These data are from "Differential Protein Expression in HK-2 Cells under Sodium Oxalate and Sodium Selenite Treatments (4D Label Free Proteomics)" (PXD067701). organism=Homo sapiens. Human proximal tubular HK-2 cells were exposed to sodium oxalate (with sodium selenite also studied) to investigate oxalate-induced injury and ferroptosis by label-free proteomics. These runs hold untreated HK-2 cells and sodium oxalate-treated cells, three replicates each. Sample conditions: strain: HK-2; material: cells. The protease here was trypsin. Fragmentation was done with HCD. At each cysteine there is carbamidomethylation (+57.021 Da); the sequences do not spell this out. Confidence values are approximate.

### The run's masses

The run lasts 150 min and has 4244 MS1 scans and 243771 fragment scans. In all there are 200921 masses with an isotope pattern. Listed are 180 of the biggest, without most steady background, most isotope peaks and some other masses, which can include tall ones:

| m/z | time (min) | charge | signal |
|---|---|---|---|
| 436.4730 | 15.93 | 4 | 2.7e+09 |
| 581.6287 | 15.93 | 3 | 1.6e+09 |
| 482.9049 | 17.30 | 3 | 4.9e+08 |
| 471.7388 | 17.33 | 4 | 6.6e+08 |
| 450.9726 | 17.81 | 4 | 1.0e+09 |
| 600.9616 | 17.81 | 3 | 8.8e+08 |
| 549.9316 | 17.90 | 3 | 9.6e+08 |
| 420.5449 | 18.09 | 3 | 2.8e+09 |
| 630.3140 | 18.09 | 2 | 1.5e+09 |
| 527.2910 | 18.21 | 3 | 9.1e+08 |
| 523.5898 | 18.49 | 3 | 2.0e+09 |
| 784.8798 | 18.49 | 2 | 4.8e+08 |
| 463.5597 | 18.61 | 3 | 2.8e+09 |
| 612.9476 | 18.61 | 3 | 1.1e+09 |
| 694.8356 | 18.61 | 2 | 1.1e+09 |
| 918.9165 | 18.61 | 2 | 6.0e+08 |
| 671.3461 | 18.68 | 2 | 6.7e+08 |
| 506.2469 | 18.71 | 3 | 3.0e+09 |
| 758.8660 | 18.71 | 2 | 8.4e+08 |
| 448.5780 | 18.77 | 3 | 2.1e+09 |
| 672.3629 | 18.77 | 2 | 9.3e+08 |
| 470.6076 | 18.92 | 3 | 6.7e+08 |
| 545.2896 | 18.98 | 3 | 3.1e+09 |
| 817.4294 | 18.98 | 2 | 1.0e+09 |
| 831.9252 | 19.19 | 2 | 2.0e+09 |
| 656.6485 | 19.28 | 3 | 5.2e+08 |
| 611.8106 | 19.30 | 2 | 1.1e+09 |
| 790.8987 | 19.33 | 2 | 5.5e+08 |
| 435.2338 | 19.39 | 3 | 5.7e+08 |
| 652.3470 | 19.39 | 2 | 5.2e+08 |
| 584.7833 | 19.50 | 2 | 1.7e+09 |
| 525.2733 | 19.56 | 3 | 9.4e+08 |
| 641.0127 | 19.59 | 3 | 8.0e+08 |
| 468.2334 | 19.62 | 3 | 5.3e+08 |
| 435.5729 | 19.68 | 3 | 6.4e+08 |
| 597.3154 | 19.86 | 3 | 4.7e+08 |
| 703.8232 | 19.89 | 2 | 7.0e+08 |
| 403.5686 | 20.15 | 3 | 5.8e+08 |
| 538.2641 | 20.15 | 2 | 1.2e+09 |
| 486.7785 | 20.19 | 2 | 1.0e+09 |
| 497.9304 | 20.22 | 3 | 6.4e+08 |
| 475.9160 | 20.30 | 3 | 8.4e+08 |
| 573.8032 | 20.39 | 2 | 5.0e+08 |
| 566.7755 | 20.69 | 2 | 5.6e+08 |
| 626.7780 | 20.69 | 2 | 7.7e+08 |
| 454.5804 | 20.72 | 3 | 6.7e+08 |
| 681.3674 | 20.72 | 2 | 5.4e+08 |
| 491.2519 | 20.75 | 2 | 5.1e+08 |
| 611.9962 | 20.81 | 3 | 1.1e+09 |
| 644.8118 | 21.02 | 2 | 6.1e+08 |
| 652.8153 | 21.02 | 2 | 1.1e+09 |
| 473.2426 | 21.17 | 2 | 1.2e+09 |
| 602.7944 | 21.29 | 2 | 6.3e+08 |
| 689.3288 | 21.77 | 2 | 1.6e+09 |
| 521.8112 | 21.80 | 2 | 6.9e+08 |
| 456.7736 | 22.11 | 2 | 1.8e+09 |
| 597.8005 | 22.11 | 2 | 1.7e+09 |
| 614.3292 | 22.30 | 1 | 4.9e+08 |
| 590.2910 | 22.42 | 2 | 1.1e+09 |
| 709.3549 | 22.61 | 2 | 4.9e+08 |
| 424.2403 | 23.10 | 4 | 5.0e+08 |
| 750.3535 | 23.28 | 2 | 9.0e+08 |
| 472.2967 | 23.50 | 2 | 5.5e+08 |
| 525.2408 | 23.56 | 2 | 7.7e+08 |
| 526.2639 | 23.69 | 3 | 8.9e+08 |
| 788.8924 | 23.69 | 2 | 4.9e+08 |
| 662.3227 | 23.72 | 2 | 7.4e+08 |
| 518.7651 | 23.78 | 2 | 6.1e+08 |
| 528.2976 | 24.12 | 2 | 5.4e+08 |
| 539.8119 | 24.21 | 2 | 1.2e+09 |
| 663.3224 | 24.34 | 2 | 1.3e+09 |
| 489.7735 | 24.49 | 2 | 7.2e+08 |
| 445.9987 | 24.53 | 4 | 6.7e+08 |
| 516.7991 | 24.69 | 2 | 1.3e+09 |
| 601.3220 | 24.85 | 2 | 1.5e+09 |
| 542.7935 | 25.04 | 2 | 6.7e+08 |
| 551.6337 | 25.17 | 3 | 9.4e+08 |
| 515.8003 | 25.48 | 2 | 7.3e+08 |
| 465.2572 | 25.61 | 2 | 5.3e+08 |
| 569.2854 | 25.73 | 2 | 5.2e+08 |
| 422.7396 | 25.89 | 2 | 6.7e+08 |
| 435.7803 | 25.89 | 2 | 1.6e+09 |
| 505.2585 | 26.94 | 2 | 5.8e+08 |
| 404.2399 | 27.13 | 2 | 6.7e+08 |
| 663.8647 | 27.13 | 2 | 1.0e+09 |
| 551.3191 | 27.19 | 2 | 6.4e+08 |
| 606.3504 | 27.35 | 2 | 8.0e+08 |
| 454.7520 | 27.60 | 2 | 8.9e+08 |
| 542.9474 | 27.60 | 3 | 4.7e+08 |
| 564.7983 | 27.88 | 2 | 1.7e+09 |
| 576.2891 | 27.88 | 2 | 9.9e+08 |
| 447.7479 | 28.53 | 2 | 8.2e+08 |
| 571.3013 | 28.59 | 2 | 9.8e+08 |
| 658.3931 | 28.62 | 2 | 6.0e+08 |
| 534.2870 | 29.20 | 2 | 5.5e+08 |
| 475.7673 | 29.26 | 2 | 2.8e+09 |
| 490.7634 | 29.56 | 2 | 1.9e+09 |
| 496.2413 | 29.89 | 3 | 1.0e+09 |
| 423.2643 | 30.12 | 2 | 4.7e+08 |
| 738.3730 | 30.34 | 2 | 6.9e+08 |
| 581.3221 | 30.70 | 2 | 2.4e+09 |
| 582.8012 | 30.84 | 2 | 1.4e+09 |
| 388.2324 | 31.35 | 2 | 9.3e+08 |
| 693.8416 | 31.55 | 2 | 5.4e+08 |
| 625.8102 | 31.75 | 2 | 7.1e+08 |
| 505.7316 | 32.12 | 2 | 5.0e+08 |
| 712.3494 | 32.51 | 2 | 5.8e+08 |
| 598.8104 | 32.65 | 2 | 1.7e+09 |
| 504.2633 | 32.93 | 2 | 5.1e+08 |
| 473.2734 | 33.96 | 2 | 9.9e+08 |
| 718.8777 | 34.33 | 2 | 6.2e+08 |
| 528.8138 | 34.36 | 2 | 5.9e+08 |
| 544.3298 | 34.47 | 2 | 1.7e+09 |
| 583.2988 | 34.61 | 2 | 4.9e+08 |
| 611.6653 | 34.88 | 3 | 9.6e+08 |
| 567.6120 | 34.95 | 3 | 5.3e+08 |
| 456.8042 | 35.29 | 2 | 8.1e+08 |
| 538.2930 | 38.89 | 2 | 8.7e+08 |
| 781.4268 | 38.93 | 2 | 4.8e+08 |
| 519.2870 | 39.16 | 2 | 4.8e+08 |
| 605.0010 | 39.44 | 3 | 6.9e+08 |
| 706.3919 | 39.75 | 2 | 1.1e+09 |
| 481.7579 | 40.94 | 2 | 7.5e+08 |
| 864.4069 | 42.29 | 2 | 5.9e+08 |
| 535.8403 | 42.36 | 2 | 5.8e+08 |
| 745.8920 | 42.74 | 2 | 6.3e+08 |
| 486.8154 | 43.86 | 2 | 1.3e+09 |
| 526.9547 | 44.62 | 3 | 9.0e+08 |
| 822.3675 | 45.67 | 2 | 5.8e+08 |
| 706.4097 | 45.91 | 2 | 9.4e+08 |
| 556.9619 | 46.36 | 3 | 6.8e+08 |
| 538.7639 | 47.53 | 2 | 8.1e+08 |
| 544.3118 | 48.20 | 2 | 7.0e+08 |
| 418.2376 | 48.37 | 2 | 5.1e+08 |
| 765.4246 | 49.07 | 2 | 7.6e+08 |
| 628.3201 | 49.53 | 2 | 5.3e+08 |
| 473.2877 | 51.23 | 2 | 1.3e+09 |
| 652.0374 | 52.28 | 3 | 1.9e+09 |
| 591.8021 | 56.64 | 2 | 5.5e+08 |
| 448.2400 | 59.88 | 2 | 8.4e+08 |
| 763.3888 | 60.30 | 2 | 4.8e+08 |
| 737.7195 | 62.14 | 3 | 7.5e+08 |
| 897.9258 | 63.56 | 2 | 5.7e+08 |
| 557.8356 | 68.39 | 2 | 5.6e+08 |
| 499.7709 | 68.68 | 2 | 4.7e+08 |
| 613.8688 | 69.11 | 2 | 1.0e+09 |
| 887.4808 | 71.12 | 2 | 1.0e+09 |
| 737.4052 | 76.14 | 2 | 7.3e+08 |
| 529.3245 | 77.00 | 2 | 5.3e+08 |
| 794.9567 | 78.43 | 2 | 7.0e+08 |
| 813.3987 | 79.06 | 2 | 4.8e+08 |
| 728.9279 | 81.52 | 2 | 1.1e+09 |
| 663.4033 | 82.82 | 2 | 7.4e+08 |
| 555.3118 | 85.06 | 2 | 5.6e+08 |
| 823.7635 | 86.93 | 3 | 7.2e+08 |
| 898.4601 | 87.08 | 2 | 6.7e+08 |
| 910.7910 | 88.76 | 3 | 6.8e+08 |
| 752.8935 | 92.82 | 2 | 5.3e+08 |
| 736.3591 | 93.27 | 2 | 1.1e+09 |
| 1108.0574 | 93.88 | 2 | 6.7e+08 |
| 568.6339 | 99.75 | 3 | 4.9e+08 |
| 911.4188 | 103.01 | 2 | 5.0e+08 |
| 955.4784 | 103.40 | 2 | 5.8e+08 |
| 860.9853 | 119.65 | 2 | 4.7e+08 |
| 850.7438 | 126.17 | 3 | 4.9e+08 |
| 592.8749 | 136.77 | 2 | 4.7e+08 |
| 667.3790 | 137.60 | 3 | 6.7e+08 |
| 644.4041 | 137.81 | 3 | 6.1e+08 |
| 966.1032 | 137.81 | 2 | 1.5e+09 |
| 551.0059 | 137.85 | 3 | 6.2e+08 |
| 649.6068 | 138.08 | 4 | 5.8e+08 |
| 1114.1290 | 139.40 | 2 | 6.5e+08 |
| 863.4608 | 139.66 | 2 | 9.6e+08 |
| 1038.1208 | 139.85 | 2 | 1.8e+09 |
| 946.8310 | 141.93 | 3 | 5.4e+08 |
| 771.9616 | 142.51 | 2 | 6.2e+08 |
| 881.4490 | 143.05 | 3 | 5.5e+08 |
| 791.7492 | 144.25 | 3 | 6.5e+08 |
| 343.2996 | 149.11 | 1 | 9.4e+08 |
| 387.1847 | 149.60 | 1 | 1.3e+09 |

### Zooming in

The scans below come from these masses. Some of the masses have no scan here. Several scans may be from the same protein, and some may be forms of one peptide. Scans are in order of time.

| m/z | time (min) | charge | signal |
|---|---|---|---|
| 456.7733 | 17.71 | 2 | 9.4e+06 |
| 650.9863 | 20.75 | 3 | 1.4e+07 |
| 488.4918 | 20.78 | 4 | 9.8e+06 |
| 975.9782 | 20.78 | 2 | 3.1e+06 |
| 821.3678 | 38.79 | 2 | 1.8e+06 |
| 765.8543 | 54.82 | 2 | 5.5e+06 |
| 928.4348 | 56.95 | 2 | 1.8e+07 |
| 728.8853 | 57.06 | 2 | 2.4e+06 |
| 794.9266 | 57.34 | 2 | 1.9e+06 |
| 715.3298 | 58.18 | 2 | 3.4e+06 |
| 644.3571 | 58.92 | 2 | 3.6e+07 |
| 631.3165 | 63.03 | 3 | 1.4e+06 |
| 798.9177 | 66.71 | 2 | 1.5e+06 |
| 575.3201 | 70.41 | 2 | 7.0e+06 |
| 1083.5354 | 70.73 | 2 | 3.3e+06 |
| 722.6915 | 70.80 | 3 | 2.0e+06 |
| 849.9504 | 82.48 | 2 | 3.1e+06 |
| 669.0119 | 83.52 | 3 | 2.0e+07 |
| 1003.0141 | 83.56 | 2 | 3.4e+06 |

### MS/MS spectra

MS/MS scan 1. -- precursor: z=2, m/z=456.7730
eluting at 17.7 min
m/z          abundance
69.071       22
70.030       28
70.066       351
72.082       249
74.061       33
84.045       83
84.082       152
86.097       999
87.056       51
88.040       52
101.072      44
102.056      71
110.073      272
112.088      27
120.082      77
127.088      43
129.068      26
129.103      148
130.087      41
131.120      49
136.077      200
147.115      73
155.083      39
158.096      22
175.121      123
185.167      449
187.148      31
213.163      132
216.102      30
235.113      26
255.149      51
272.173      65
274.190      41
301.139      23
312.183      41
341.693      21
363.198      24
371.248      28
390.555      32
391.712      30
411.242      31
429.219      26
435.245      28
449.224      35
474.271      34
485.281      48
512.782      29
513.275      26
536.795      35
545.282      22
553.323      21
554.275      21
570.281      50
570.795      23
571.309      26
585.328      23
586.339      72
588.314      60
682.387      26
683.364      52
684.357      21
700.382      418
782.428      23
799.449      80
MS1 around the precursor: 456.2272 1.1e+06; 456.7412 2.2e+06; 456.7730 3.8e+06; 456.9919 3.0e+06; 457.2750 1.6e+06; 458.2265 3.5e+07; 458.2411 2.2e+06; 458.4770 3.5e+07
Assigned peaks:
70.066  imm(P)
72.082  imm(V)
74.061  imm(T)
86.097  imm(L/I)
87.056  imm(N)
112.088  imm(R-NH3)
158.096  y1-NH3
175.121  y1
185.167  a2
213.163  b2
216.102  int NT
255.149  y2-NH3
272.173  y2
341.693  y6-H2O²⁺
371.248  y3
391.712  y7-NH3²⁺
485.281  y4
586.339  y5
683.364  y6-NH3
700.382  y6
782.428  y7-NH3
799.449  y7
Sequence: IVNTNVPR, probability 0.99

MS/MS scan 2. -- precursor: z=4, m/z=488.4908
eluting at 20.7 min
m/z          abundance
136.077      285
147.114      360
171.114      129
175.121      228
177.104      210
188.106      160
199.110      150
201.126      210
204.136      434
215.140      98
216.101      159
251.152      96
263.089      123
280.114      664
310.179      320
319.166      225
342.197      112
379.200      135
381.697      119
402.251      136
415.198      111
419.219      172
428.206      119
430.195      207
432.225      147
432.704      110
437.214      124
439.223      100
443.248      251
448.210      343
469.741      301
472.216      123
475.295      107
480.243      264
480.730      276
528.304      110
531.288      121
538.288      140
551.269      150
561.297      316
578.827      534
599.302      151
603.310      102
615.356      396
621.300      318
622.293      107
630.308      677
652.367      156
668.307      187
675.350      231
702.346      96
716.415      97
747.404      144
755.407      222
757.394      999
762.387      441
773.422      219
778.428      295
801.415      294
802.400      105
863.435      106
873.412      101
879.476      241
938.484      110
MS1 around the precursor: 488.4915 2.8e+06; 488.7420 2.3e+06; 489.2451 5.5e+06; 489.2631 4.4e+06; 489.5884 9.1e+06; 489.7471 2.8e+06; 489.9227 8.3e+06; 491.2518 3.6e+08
Assigned peaks:
136.077  imm(Y)
147.114  y1
204.136  y2
319.166  y3
342.197  b3
430.195  y4-H2O
443.248  b4
448.210  y4
469.741  b8²⁺
551.269  b9²⁺
561.297  y5
621.300  b11-H2O²⁺
630.308  b11²⁺
702.346  b6
773.422  a7
801.415  b7
938.484  b8
Sequence: RGQTCVVHYTGMLEDGK, probability 0.99

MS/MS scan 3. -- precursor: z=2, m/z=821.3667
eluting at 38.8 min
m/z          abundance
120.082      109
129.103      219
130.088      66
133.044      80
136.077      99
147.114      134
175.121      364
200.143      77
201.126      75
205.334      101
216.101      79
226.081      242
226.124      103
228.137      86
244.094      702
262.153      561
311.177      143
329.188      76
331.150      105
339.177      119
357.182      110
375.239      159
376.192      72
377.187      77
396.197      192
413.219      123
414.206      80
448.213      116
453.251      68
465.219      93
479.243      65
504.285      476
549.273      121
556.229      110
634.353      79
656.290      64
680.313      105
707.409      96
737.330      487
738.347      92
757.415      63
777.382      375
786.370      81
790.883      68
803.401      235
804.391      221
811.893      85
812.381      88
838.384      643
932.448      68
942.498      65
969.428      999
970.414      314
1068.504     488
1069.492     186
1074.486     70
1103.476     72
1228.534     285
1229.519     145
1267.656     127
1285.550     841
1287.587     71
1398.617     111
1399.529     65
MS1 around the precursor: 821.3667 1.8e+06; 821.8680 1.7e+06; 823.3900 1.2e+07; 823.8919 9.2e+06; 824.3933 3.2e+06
Assigned peaks:
133.044  imm(C(cam))
175.121  y1
200.143  int NI-CO
216.101  a2
226.081  b2-H2O
228.137  int NI
244.094  b2
262.153  y2
329.188  a3
331.150  int IGC
339.177  b3-H2O
357.182  b3
377.187  y3
396.197  b4-H2O
414.206  b4
448.213  y4
549.273  y5
556.229  b5-H2O
656.290  b6-NH3
680.313  y6
737.330  y7
838.384  y8
969.428  y9
1068.504  y10
1228.534  y11
1285.550  y12
1398.617  y13
Sequence: ENIGCVMTGMTADSR, probability 0.99

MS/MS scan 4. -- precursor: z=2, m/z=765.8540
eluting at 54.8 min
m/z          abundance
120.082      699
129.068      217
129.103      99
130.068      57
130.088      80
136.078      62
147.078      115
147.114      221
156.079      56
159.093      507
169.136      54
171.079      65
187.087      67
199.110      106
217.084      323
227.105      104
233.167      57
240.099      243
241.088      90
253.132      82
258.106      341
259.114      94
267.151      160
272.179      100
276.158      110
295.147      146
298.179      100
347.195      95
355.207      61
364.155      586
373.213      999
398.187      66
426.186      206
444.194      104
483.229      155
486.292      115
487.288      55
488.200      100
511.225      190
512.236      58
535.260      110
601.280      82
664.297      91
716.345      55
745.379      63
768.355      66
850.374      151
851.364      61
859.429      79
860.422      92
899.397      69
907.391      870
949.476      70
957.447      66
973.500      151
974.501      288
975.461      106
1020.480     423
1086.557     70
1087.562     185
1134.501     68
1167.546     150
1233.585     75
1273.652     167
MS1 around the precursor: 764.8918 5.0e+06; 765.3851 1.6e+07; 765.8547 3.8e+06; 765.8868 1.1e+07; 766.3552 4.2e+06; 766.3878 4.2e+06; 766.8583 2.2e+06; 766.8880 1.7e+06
Assigned peaks:
120.082  imm(F)
129.103  y1-H2O
130.088  y1-NH3
147.114  y1
217.084  b2
276.158  y2
347.195  y3
364.155  b3
483.229  a4
511.225  b4
535.260  y5
664.297  y6
850.374  y8
907.391  y9
1020.480  y10
1167.546  y11
Sequence: TDFFIGGEEGMAEK, probability 0.99

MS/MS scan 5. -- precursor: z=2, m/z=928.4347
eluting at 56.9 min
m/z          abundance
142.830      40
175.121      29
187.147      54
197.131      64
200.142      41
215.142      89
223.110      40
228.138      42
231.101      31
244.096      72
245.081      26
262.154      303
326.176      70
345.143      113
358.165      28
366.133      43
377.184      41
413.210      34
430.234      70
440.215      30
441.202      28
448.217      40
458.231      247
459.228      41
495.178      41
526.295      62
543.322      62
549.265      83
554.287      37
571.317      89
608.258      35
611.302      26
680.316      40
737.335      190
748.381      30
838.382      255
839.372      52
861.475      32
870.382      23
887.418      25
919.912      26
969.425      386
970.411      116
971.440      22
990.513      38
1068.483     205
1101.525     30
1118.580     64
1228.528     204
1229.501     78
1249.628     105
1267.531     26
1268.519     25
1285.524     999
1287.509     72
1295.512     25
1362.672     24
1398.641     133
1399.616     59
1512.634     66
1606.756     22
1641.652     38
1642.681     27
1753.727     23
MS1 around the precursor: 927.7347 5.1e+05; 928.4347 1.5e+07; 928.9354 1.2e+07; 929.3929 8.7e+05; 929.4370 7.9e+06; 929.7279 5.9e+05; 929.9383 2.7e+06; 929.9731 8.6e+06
Compared with scan 3, this peptide measures about 214.14 Da heavier. The peaks in common include scan 3's y6, y7, y8, y9, y10, y11, y12 and y13. Moved by the same mass: that scan's b2 to 458.231 (b4 here), b3 to 571.317 (b5 here).
Assigned peaks:
175.121  y1
187.147  a2
197.131  b2-H2O
200.142  int NI-CO
215.142  b2
228.138  int NI
231.101  int TE
244.096  int EN
262.154  y2
326.176  b3-H2O
345.143  int TEN
377.184  y3
430.234  a4
440.215  b4-H2O
441.202  b4-NH3
448.217  y4
458.231  b4
543.322  a5
549.265  y5
554.287  b5-NH3
571.317  b5
611.302  b6-NH3
680.316  y6
737.335  y7
838.382  y8
919.912  precursor-NH3²⁺
969.425  y9
1068.483  y10
1101.525  b10-H2O
1228.528  y11
1267.531  y12-H2O
1268.519  y12-NH3
1285.524  y12
1398.641  y13
Sequence: ITENIGCVMTGMTADSR, probability 0.99

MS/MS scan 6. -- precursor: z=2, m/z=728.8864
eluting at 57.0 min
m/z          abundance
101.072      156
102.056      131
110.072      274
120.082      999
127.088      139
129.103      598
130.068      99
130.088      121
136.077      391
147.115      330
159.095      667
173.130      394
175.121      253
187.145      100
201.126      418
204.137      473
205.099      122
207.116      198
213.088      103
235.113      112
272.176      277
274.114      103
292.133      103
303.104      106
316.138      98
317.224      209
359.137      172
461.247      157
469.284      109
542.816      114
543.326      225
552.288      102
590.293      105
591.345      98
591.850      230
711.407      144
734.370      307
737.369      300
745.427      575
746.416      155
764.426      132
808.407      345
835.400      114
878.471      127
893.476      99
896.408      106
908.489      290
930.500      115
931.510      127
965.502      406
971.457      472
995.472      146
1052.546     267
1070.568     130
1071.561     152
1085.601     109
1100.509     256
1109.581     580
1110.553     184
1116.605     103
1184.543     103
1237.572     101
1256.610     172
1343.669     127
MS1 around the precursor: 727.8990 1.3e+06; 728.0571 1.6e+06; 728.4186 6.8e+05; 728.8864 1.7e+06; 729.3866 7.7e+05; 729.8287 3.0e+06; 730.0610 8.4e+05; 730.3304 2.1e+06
Assigned peaks:
120.082  imm(F)
129.103  y1-H2O
130.088  y1-NH3
136.077  imm(Y)
147.115  y1
173.130  a2
201.126  b2
204.137  y2
292.133  int SFG
317.224  y3
745.427  y8
908.489  y9
965.502  y10
1052.546  y11
1109.581  y12
1343.669  y14
Sequence: ISFGSGYGGNSLLGK, probability 0.99

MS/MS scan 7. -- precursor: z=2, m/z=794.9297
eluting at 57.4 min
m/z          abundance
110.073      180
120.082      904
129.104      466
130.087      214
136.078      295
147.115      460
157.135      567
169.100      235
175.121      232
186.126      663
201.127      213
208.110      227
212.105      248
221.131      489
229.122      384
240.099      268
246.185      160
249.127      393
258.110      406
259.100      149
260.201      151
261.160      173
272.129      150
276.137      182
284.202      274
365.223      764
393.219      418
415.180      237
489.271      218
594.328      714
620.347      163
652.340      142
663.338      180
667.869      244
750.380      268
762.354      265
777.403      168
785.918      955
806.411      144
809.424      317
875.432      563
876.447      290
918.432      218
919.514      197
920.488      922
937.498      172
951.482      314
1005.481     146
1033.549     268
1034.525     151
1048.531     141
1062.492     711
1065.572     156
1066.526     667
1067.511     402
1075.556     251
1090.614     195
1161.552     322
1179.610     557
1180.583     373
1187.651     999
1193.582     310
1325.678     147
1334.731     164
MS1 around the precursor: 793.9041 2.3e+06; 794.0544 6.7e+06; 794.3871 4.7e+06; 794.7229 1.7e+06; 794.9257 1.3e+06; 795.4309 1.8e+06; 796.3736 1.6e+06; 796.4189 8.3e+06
Assigned peaks:
129.104  y1-H2O
130.087  y1-NH3
136.078  imm(Y)
147.115  y1
208.110  b2-H2O
246.185  y2
393.219  b4-NH3
489.271  y4
620.347  b6-H2O
652.340  y5
785.918  precursor-H2O²⁺
806.411  b8-H2O
876.447  y7-H2O
919.514  b9-H2O
920.488  b9-NH3
937.498  b9
951.482  y8
1066.526  y9
1179.610  y10
1325.678  b12-H2O
Sequence: QPAIIDGELYNEVK, probability 0.99

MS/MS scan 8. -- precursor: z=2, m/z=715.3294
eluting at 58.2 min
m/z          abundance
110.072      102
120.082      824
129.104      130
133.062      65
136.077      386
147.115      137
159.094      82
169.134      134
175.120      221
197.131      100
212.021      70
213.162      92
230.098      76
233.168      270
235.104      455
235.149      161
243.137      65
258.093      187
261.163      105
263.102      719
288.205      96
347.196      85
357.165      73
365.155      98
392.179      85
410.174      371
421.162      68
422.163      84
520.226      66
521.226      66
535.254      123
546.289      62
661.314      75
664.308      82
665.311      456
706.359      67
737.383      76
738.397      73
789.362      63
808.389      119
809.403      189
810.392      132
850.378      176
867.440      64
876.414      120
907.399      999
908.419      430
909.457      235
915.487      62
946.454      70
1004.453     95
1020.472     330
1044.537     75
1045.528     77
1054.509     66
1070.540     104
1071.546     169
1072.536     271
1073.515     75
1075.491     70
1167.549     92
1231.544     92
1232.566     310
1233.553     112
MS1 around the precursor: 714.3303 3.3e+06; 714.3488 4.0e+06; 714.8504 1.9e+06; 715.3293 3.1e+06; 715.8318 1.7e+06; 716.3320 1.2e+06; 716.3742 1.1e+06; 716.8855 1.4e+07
Relative to scan 4, the neutral mass is about 101.05 Da lighter. The peaks in common include scan 4's y1, y3, y5, y6, y8, y9, y10 and y11. Shifted by that mass: scan 4's b3 to 263.102 (b2 here), b4 to 410.174 (b3 here).
Assigned peaks:
120.082  imm(F)
129.104  y1-H2O
147.115  y1
235.104  a2
263.102  b2
347.196  y3
410.174  b3
535.254  y5
664.308  y6
850.378  y8
907.399  y9
1020.472  y10
1167.549  y11
Sequence: DFFIGGEEGMAEK, probability 0.99

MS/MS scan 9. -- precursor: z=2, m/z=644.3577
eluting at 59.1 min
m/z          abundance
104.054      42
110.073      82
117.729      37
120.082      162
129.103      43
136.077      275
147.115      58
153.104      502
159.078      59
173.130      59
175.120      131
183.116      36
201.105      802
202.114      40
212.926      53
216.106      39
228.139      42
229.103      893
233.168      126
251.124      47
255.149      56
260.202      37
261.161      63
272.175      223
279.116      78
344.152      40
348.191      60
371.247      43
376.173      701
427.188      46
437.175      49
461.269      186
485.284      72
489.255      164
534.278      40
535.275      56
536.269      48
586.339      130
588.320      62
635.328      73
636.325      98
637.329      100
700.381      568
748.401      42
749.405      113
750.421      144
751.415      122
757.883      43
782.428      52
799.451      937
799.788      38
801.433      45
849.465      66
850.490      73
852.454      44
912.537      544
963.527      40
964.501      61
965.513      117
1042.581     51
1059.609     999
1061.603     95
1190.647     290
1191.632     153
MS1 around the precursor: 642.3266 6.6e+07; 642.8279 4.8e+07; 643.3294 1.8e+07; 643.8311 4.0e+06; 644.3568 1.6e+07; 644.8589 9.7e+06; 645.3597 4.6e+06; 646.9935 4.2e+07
Compared with scan 1, this peptide measures about 375.17 Da heavier. Shared peaks include that scan's y1, y2, y3, y4, y5, y6 and y7. Moved by the same mass: that scan's b2 to 588.320 (b5 here).
Assigned peaks:
104.054  imm(M)
120.082  imm(F)
175.120  y1
201.105  a2
229.103  b2
233.168  int FI-CO
255.149  y2-NH3
261.161  int FI
272.175  y2
371.247  y3
376.173  b3
485.284  y4
489.255  b4
586.339  y5
588.320  b5
700.381  y6
782.428  y7-NH3
799.451  y7
912.537  y8
1042.581  y9-NH3
1059.609  y9
1190.647  y10
Sequence: PMFIVNTNVPR, probability 0.99

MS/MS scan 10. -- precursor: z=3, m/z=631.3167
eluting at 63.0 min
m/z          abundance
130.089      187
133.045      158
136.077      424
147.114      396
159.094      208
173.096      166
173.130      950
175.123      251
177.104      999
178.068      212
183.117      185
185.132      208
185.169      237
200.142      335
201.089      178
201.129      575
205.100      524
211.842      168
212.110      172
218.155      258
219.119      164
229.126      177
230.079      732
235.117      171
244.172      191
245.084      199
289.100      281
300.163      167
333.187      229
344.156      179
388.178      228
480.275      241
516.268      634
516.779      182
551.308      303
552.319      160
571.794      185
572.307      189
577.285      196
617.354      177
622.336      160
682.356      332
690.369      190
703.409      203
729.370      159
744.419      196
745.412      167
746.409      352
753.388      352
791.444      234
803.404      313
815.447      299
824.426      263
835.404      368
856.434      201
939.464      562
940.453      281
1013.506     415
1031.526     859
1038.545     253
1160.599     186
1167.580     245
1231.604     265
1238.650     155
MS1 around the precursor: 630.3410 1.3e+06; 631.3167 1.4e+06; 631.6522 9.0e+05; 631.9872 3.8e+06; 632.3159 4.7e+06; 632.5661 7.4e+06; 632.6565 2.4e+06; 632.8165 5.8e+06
Assigned peaks:
130.089  y1-NH3
147.114  y1
177.104  a2
205.100  b2
516.268  y9²⁺
835.404  y7
940.453  b9-H2O
1031.526  y9
1231.604  y11
Sequence: GFEDVIAEPVTTHSFDK, probability 0.80

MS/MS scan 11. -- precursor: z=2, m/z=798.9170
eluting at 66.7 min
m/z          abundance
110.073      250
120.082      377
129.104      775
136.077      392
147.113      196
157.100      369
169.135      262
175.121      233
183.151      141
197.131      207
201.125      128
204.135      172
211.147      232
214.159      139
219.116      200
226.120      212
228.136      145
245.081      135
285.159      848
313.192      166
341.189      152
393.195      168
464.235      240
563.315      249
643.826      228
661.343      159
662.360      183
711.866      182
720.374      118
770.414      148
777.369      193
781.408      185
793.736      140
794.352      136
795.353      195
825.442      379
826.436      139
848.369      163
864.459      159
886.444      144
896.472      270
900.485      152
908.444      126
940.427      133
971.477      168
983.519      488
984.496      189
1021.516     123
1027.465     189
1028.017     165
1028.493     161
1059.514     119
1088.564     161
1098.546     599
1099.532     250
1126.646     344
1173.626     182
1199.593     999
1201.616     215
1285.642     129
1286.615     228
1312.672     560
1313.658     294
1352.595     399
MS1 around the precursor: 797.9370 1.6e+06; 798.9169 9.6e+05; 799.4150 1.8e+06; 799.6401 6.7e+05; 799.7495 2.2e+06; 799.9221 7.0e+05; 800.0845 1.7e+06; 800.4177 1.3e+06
Assigned peaks:
129.104  a2
136.077  imm(Y)
157.100  b2
175.121  y1
285.159  b3
393.195  y3
464.235  y4
662.360  y6
711.866  y13-H2O²⁺
770.414  y14²⁺
825.442  y7
896.472  y8
983.519  y9
1098.546  y10
1199.593  y11
1312.672  y12
Sequence: GVQLTDSAYVVASMR, probability 0.99

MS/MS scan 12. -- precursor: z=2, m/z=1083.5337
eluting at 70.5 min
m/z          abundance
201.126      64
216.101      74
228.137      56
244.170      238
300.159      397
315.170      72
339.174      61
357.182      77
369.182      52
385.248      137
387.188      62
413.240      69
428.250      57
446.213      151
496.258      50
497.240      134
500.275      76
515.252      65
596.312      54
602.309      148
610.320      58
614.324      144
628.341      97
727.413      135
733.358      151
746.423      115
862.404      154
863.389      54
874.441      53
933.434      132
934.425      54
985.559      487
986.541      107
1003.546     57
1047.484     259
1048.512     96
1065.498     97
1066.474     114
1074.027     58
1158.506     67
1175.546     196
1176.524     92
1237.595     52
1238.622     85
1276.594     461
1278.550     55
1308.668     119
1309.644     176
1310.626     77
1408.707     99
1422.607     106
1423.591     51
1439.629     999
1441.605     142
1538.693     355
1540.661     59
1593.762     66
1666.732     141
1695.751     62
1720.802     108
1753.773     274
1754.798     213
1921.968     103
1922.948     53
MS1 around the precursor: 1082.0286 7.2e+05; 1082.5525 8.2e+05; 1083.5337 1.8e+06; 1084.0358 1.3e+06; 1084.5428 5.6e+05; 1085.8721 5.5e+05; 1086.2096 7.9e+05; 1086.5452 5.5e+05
Assigned peaks:
201.126  int IS
216.101  int SQ
228.137  int QV
300.159  b3
315.170  int SQV
385.248  a4
387.188  int ADIS
413.240  b4
446.213  y4
500.275  b5
602.309  y5
610.320  b6-H2O
628.341  b6
727.413  b7
733.358  y6
862.404  y7
933.434  y8
1047.484  y9
1158.506  y10-NH3
1175.546  y10
1276.594  y11
1422.607  y12-NH3
1439.629  y12
1538.693  y13
1720.802  b15
1753.773  y15
Sequence: IADISQVYTQNAEMRPLGC, probability 0.99

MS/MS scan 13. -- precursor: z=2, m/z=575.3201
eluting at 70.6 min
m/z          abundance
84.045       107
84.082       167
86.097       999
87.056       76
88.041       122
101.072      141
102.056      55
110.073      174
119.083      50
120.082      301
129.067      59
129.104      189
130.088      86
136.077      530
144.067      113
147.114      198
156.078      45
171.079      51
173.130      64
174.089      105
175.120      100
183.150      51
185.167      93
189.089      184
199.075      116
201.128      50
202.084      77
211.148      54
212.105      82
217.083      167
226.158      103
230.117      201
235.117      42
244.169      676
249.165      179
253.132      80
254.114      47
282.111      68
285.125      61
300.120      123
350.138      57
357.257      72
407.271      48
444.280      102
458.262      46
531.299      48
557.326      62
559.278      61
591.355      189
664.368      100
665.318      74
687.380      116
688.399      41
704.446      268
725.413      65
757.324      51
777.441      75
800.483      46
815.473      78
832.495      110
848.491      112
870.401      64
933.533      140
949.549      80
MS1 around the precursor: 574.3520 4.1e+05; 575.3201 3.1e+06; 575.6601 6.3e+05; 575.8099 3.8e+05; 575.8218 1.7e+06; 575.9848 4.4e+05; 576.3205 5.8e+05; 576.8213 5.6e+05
Assigned peaks:
84.045  imm(Q-NH3)
84.082  imm(K-NH3)
86.097  imm(L/I)
88.041  a1
101.072  imm(Q)
120.082  imm(F)
129.104  y1-H2O
130.088  y1-NH3
147.114  y1
183.150  int LP-CO
189.089  a2
199.075  b2-H2O
211.148  int LP
212.105  int TQ-H2O
217.083  b2
226.158  y2-H2O
230.117  int TQ
244.169  y2
300.120  b3-H2O
357.257  y3
444.280  y4
458.262  y8-H2O²⁺
559.278  b5
591.355  y5
704.446  y6
815.473  y7-NH3
832.495  y7
933.533  y8
Sequence: DTTQLFSLPK, probability 0.99

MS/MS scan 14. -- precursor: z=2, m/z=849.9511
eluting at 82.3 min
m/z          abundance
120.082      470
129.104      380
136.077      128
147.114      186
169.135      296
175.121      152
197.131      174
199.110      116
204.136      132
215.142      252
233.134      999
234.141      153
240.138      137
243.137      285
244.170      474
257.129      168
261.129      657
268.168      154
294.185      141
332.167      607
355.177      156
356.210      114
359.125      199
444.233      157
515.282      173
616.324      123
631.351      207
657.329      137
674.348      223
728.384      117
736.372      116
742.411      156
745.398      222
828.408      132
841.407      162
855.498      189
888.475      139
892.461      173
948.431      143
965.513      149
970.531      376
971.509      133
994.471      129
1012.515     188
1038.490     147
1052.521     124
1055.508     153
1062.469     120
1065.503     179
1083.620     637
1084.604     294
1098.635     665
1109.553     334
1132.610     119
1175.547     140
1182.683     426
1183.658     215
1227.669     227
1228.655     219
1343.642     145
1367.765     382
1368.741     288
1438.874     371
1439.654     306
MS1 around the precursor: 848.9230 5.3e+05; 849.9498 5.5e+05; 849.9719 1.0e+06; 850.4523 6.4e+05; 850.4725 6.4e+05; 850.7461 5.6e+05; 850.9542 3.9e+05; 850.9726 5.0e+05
Compared with scan 6, this peptide measures about 242.13 Da heavier. Shared peaks include scan 6's y1, y2, y10 and y14.
Assigned peaks:
120.082  imm(F)
129.104  y1-H2O
136.077  imm(Y)
147.114  y1
204.136  y2
215.142  a2
243.137  b2
728.384  y8-NH3
965.513  y10
1052.521  y11
1109.553  y12
1343.642  y14
Sequence: EIISFGSGYGGNSLLGK, probability 0.90

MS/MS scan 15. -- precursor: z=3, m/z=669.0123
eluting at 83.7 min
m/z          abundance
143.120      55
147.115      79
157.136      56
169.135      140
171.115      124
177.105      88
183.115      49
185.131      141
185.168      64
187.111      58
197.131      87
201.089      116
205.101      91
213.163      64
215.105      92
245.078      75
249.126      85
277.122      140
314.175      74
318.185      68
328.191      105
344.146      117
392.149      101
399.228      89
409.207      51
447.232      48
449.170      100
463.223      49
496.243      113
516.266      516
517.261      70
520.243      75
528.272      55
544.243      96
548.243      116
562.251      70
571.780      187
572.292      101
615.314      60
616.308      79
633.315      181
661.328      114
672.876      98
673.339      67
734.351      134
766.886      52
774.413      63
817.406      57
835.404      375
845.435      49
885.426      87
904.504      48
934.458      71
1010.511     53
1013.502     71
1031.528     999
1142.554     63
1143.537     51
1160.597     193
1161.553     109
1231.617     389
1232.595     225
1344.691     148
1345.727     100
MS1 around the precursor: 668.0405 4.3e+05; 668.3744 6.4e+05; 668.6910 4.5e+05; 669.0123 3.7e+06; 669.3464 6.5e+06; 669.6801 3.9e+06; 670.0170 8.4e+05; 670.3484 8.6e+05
Assigned peaks:
143.120  a2
147.115  y1
157.136  int IA-CO
169.135  int PV-CO
171.115  b2
177.105  int GF-CO
185.131  int IA
185.168  int VI-CO
187.111  int DV-CO
197.131  int PV
201.089  int AE
205.101  int GF
213.163  int VI
215.105  int DV
245.078  int ED
249.126  int FE-CO
277.122  int FE
314.175  int IAE
318.185  b3
328.191  int DVI
344.146  int EDV
392.149  int FED
399.228  int DVIA
409.207  y3
447.232  b4
449.170  int GFED
496.243  y4
516.266  y9²⁺
544.243  b5-H2O
562.251  b5
571.780  y10-H2O²⁺
616.308  y11²⁺
633.315  y5
661.328  b6
734.351  y6
774.413  b7
817.406  y7-H2O
835.404  y7
845.435  b8
934.458  y8
1013.502  y9-H2O
1031.528  y9
1142.554  y10-H2O
1143.537  y10-NH3
1231.617  y11
1344.691  y12
Sequence: LGFEDVIAEPVTTHSFDK, probability 0.99

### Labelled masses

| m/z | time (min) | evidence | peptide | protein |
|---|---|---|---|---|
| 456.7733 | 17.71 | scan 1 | IVNTNVPR | MIF |
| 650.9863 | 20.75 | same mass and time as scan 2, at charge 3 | RGQTCVVHYTGMLEDGK | FKBP1A |
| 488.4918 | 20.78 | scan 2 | RGQTCVVHYTGMLEDGK | FKBP1A |
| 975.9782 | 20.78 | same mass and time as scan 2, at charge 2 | RGQTCVVHYTGMLEDGK | FKBP1A |
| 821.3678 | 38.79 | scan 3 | ENIGCVMTGMTADSR | PSMA6 |
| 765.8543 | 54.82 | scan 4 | TDFFIGGEEGMAEK | NUDC |
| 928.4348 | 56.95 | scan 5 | ITENIGCVMTGMTADSR | PSMA6 |
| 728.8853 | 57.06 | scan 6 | ISFGSGYGGNSLLGK | PCK2 (or a close relative) |
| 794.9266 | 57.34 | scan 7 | QPAIIDGELYNEVK | NUDC |
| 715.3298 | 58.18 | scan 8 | DFFIGGEEGMAEK | NUDC |
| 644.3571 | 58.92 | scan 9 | PMFIVNTNVPR | MIF |
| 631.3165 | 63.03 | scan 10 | GFEDVIAEPVTTHSFDK (uncertain) | CAV2, if the peptide is right |
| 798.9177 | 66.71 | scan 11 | GVQLTDSAYVVASMR | PCK2 |
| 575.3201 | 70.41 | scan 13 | DTTQLFSLPK | PCK2 |
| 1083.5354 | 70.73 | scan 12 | IADISQVYTQNAEMRPLGC | PSMA6 |
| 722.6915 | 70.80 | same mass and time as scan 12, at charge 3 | IADISQVYTQNAEMRPLGC | PSMA6 |
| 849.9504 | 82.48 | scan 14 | EIISFGSGYGGNSLLGK | PCK2 (or a close relative) |
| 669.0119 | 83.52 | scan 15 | LGFEDVIAEPVTTHSFDK | CAV2 |
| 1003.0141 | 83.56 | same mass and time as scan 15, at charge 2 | LGFEDVIAEPVTTHSFDK | CAV2 |

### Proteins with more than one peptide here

- Scans 1 and 9: 2 peptides of Macrophage migration inhibitory factor (MIF, P14174). These scans cover residues 2-12 of its 115 residues.
- Scans 3, 5 and 12: 3 peptides of Proteasome subunit alpha type-6 (PSMA6, P60900). These scans cover residues 72-88 and 118-136 of its 246 residues.
- Scans 4, 7 and 8: 3 peptides of Nuclear migration protein nudC (NUDC, Q9Y266). These scans cover residues 40-53 and 214-227 of its 331 residues.
- Scans 6, 11, 13 and 14: 4 peptides of Phosphoenolpyruvate carboxykinase [GTP], mitochondrial (PCK2, Q16822). These scans cover residues 175-189, 245-261 and 591-600 of its 640 residues. 2 of the peptides could also come from a close relative.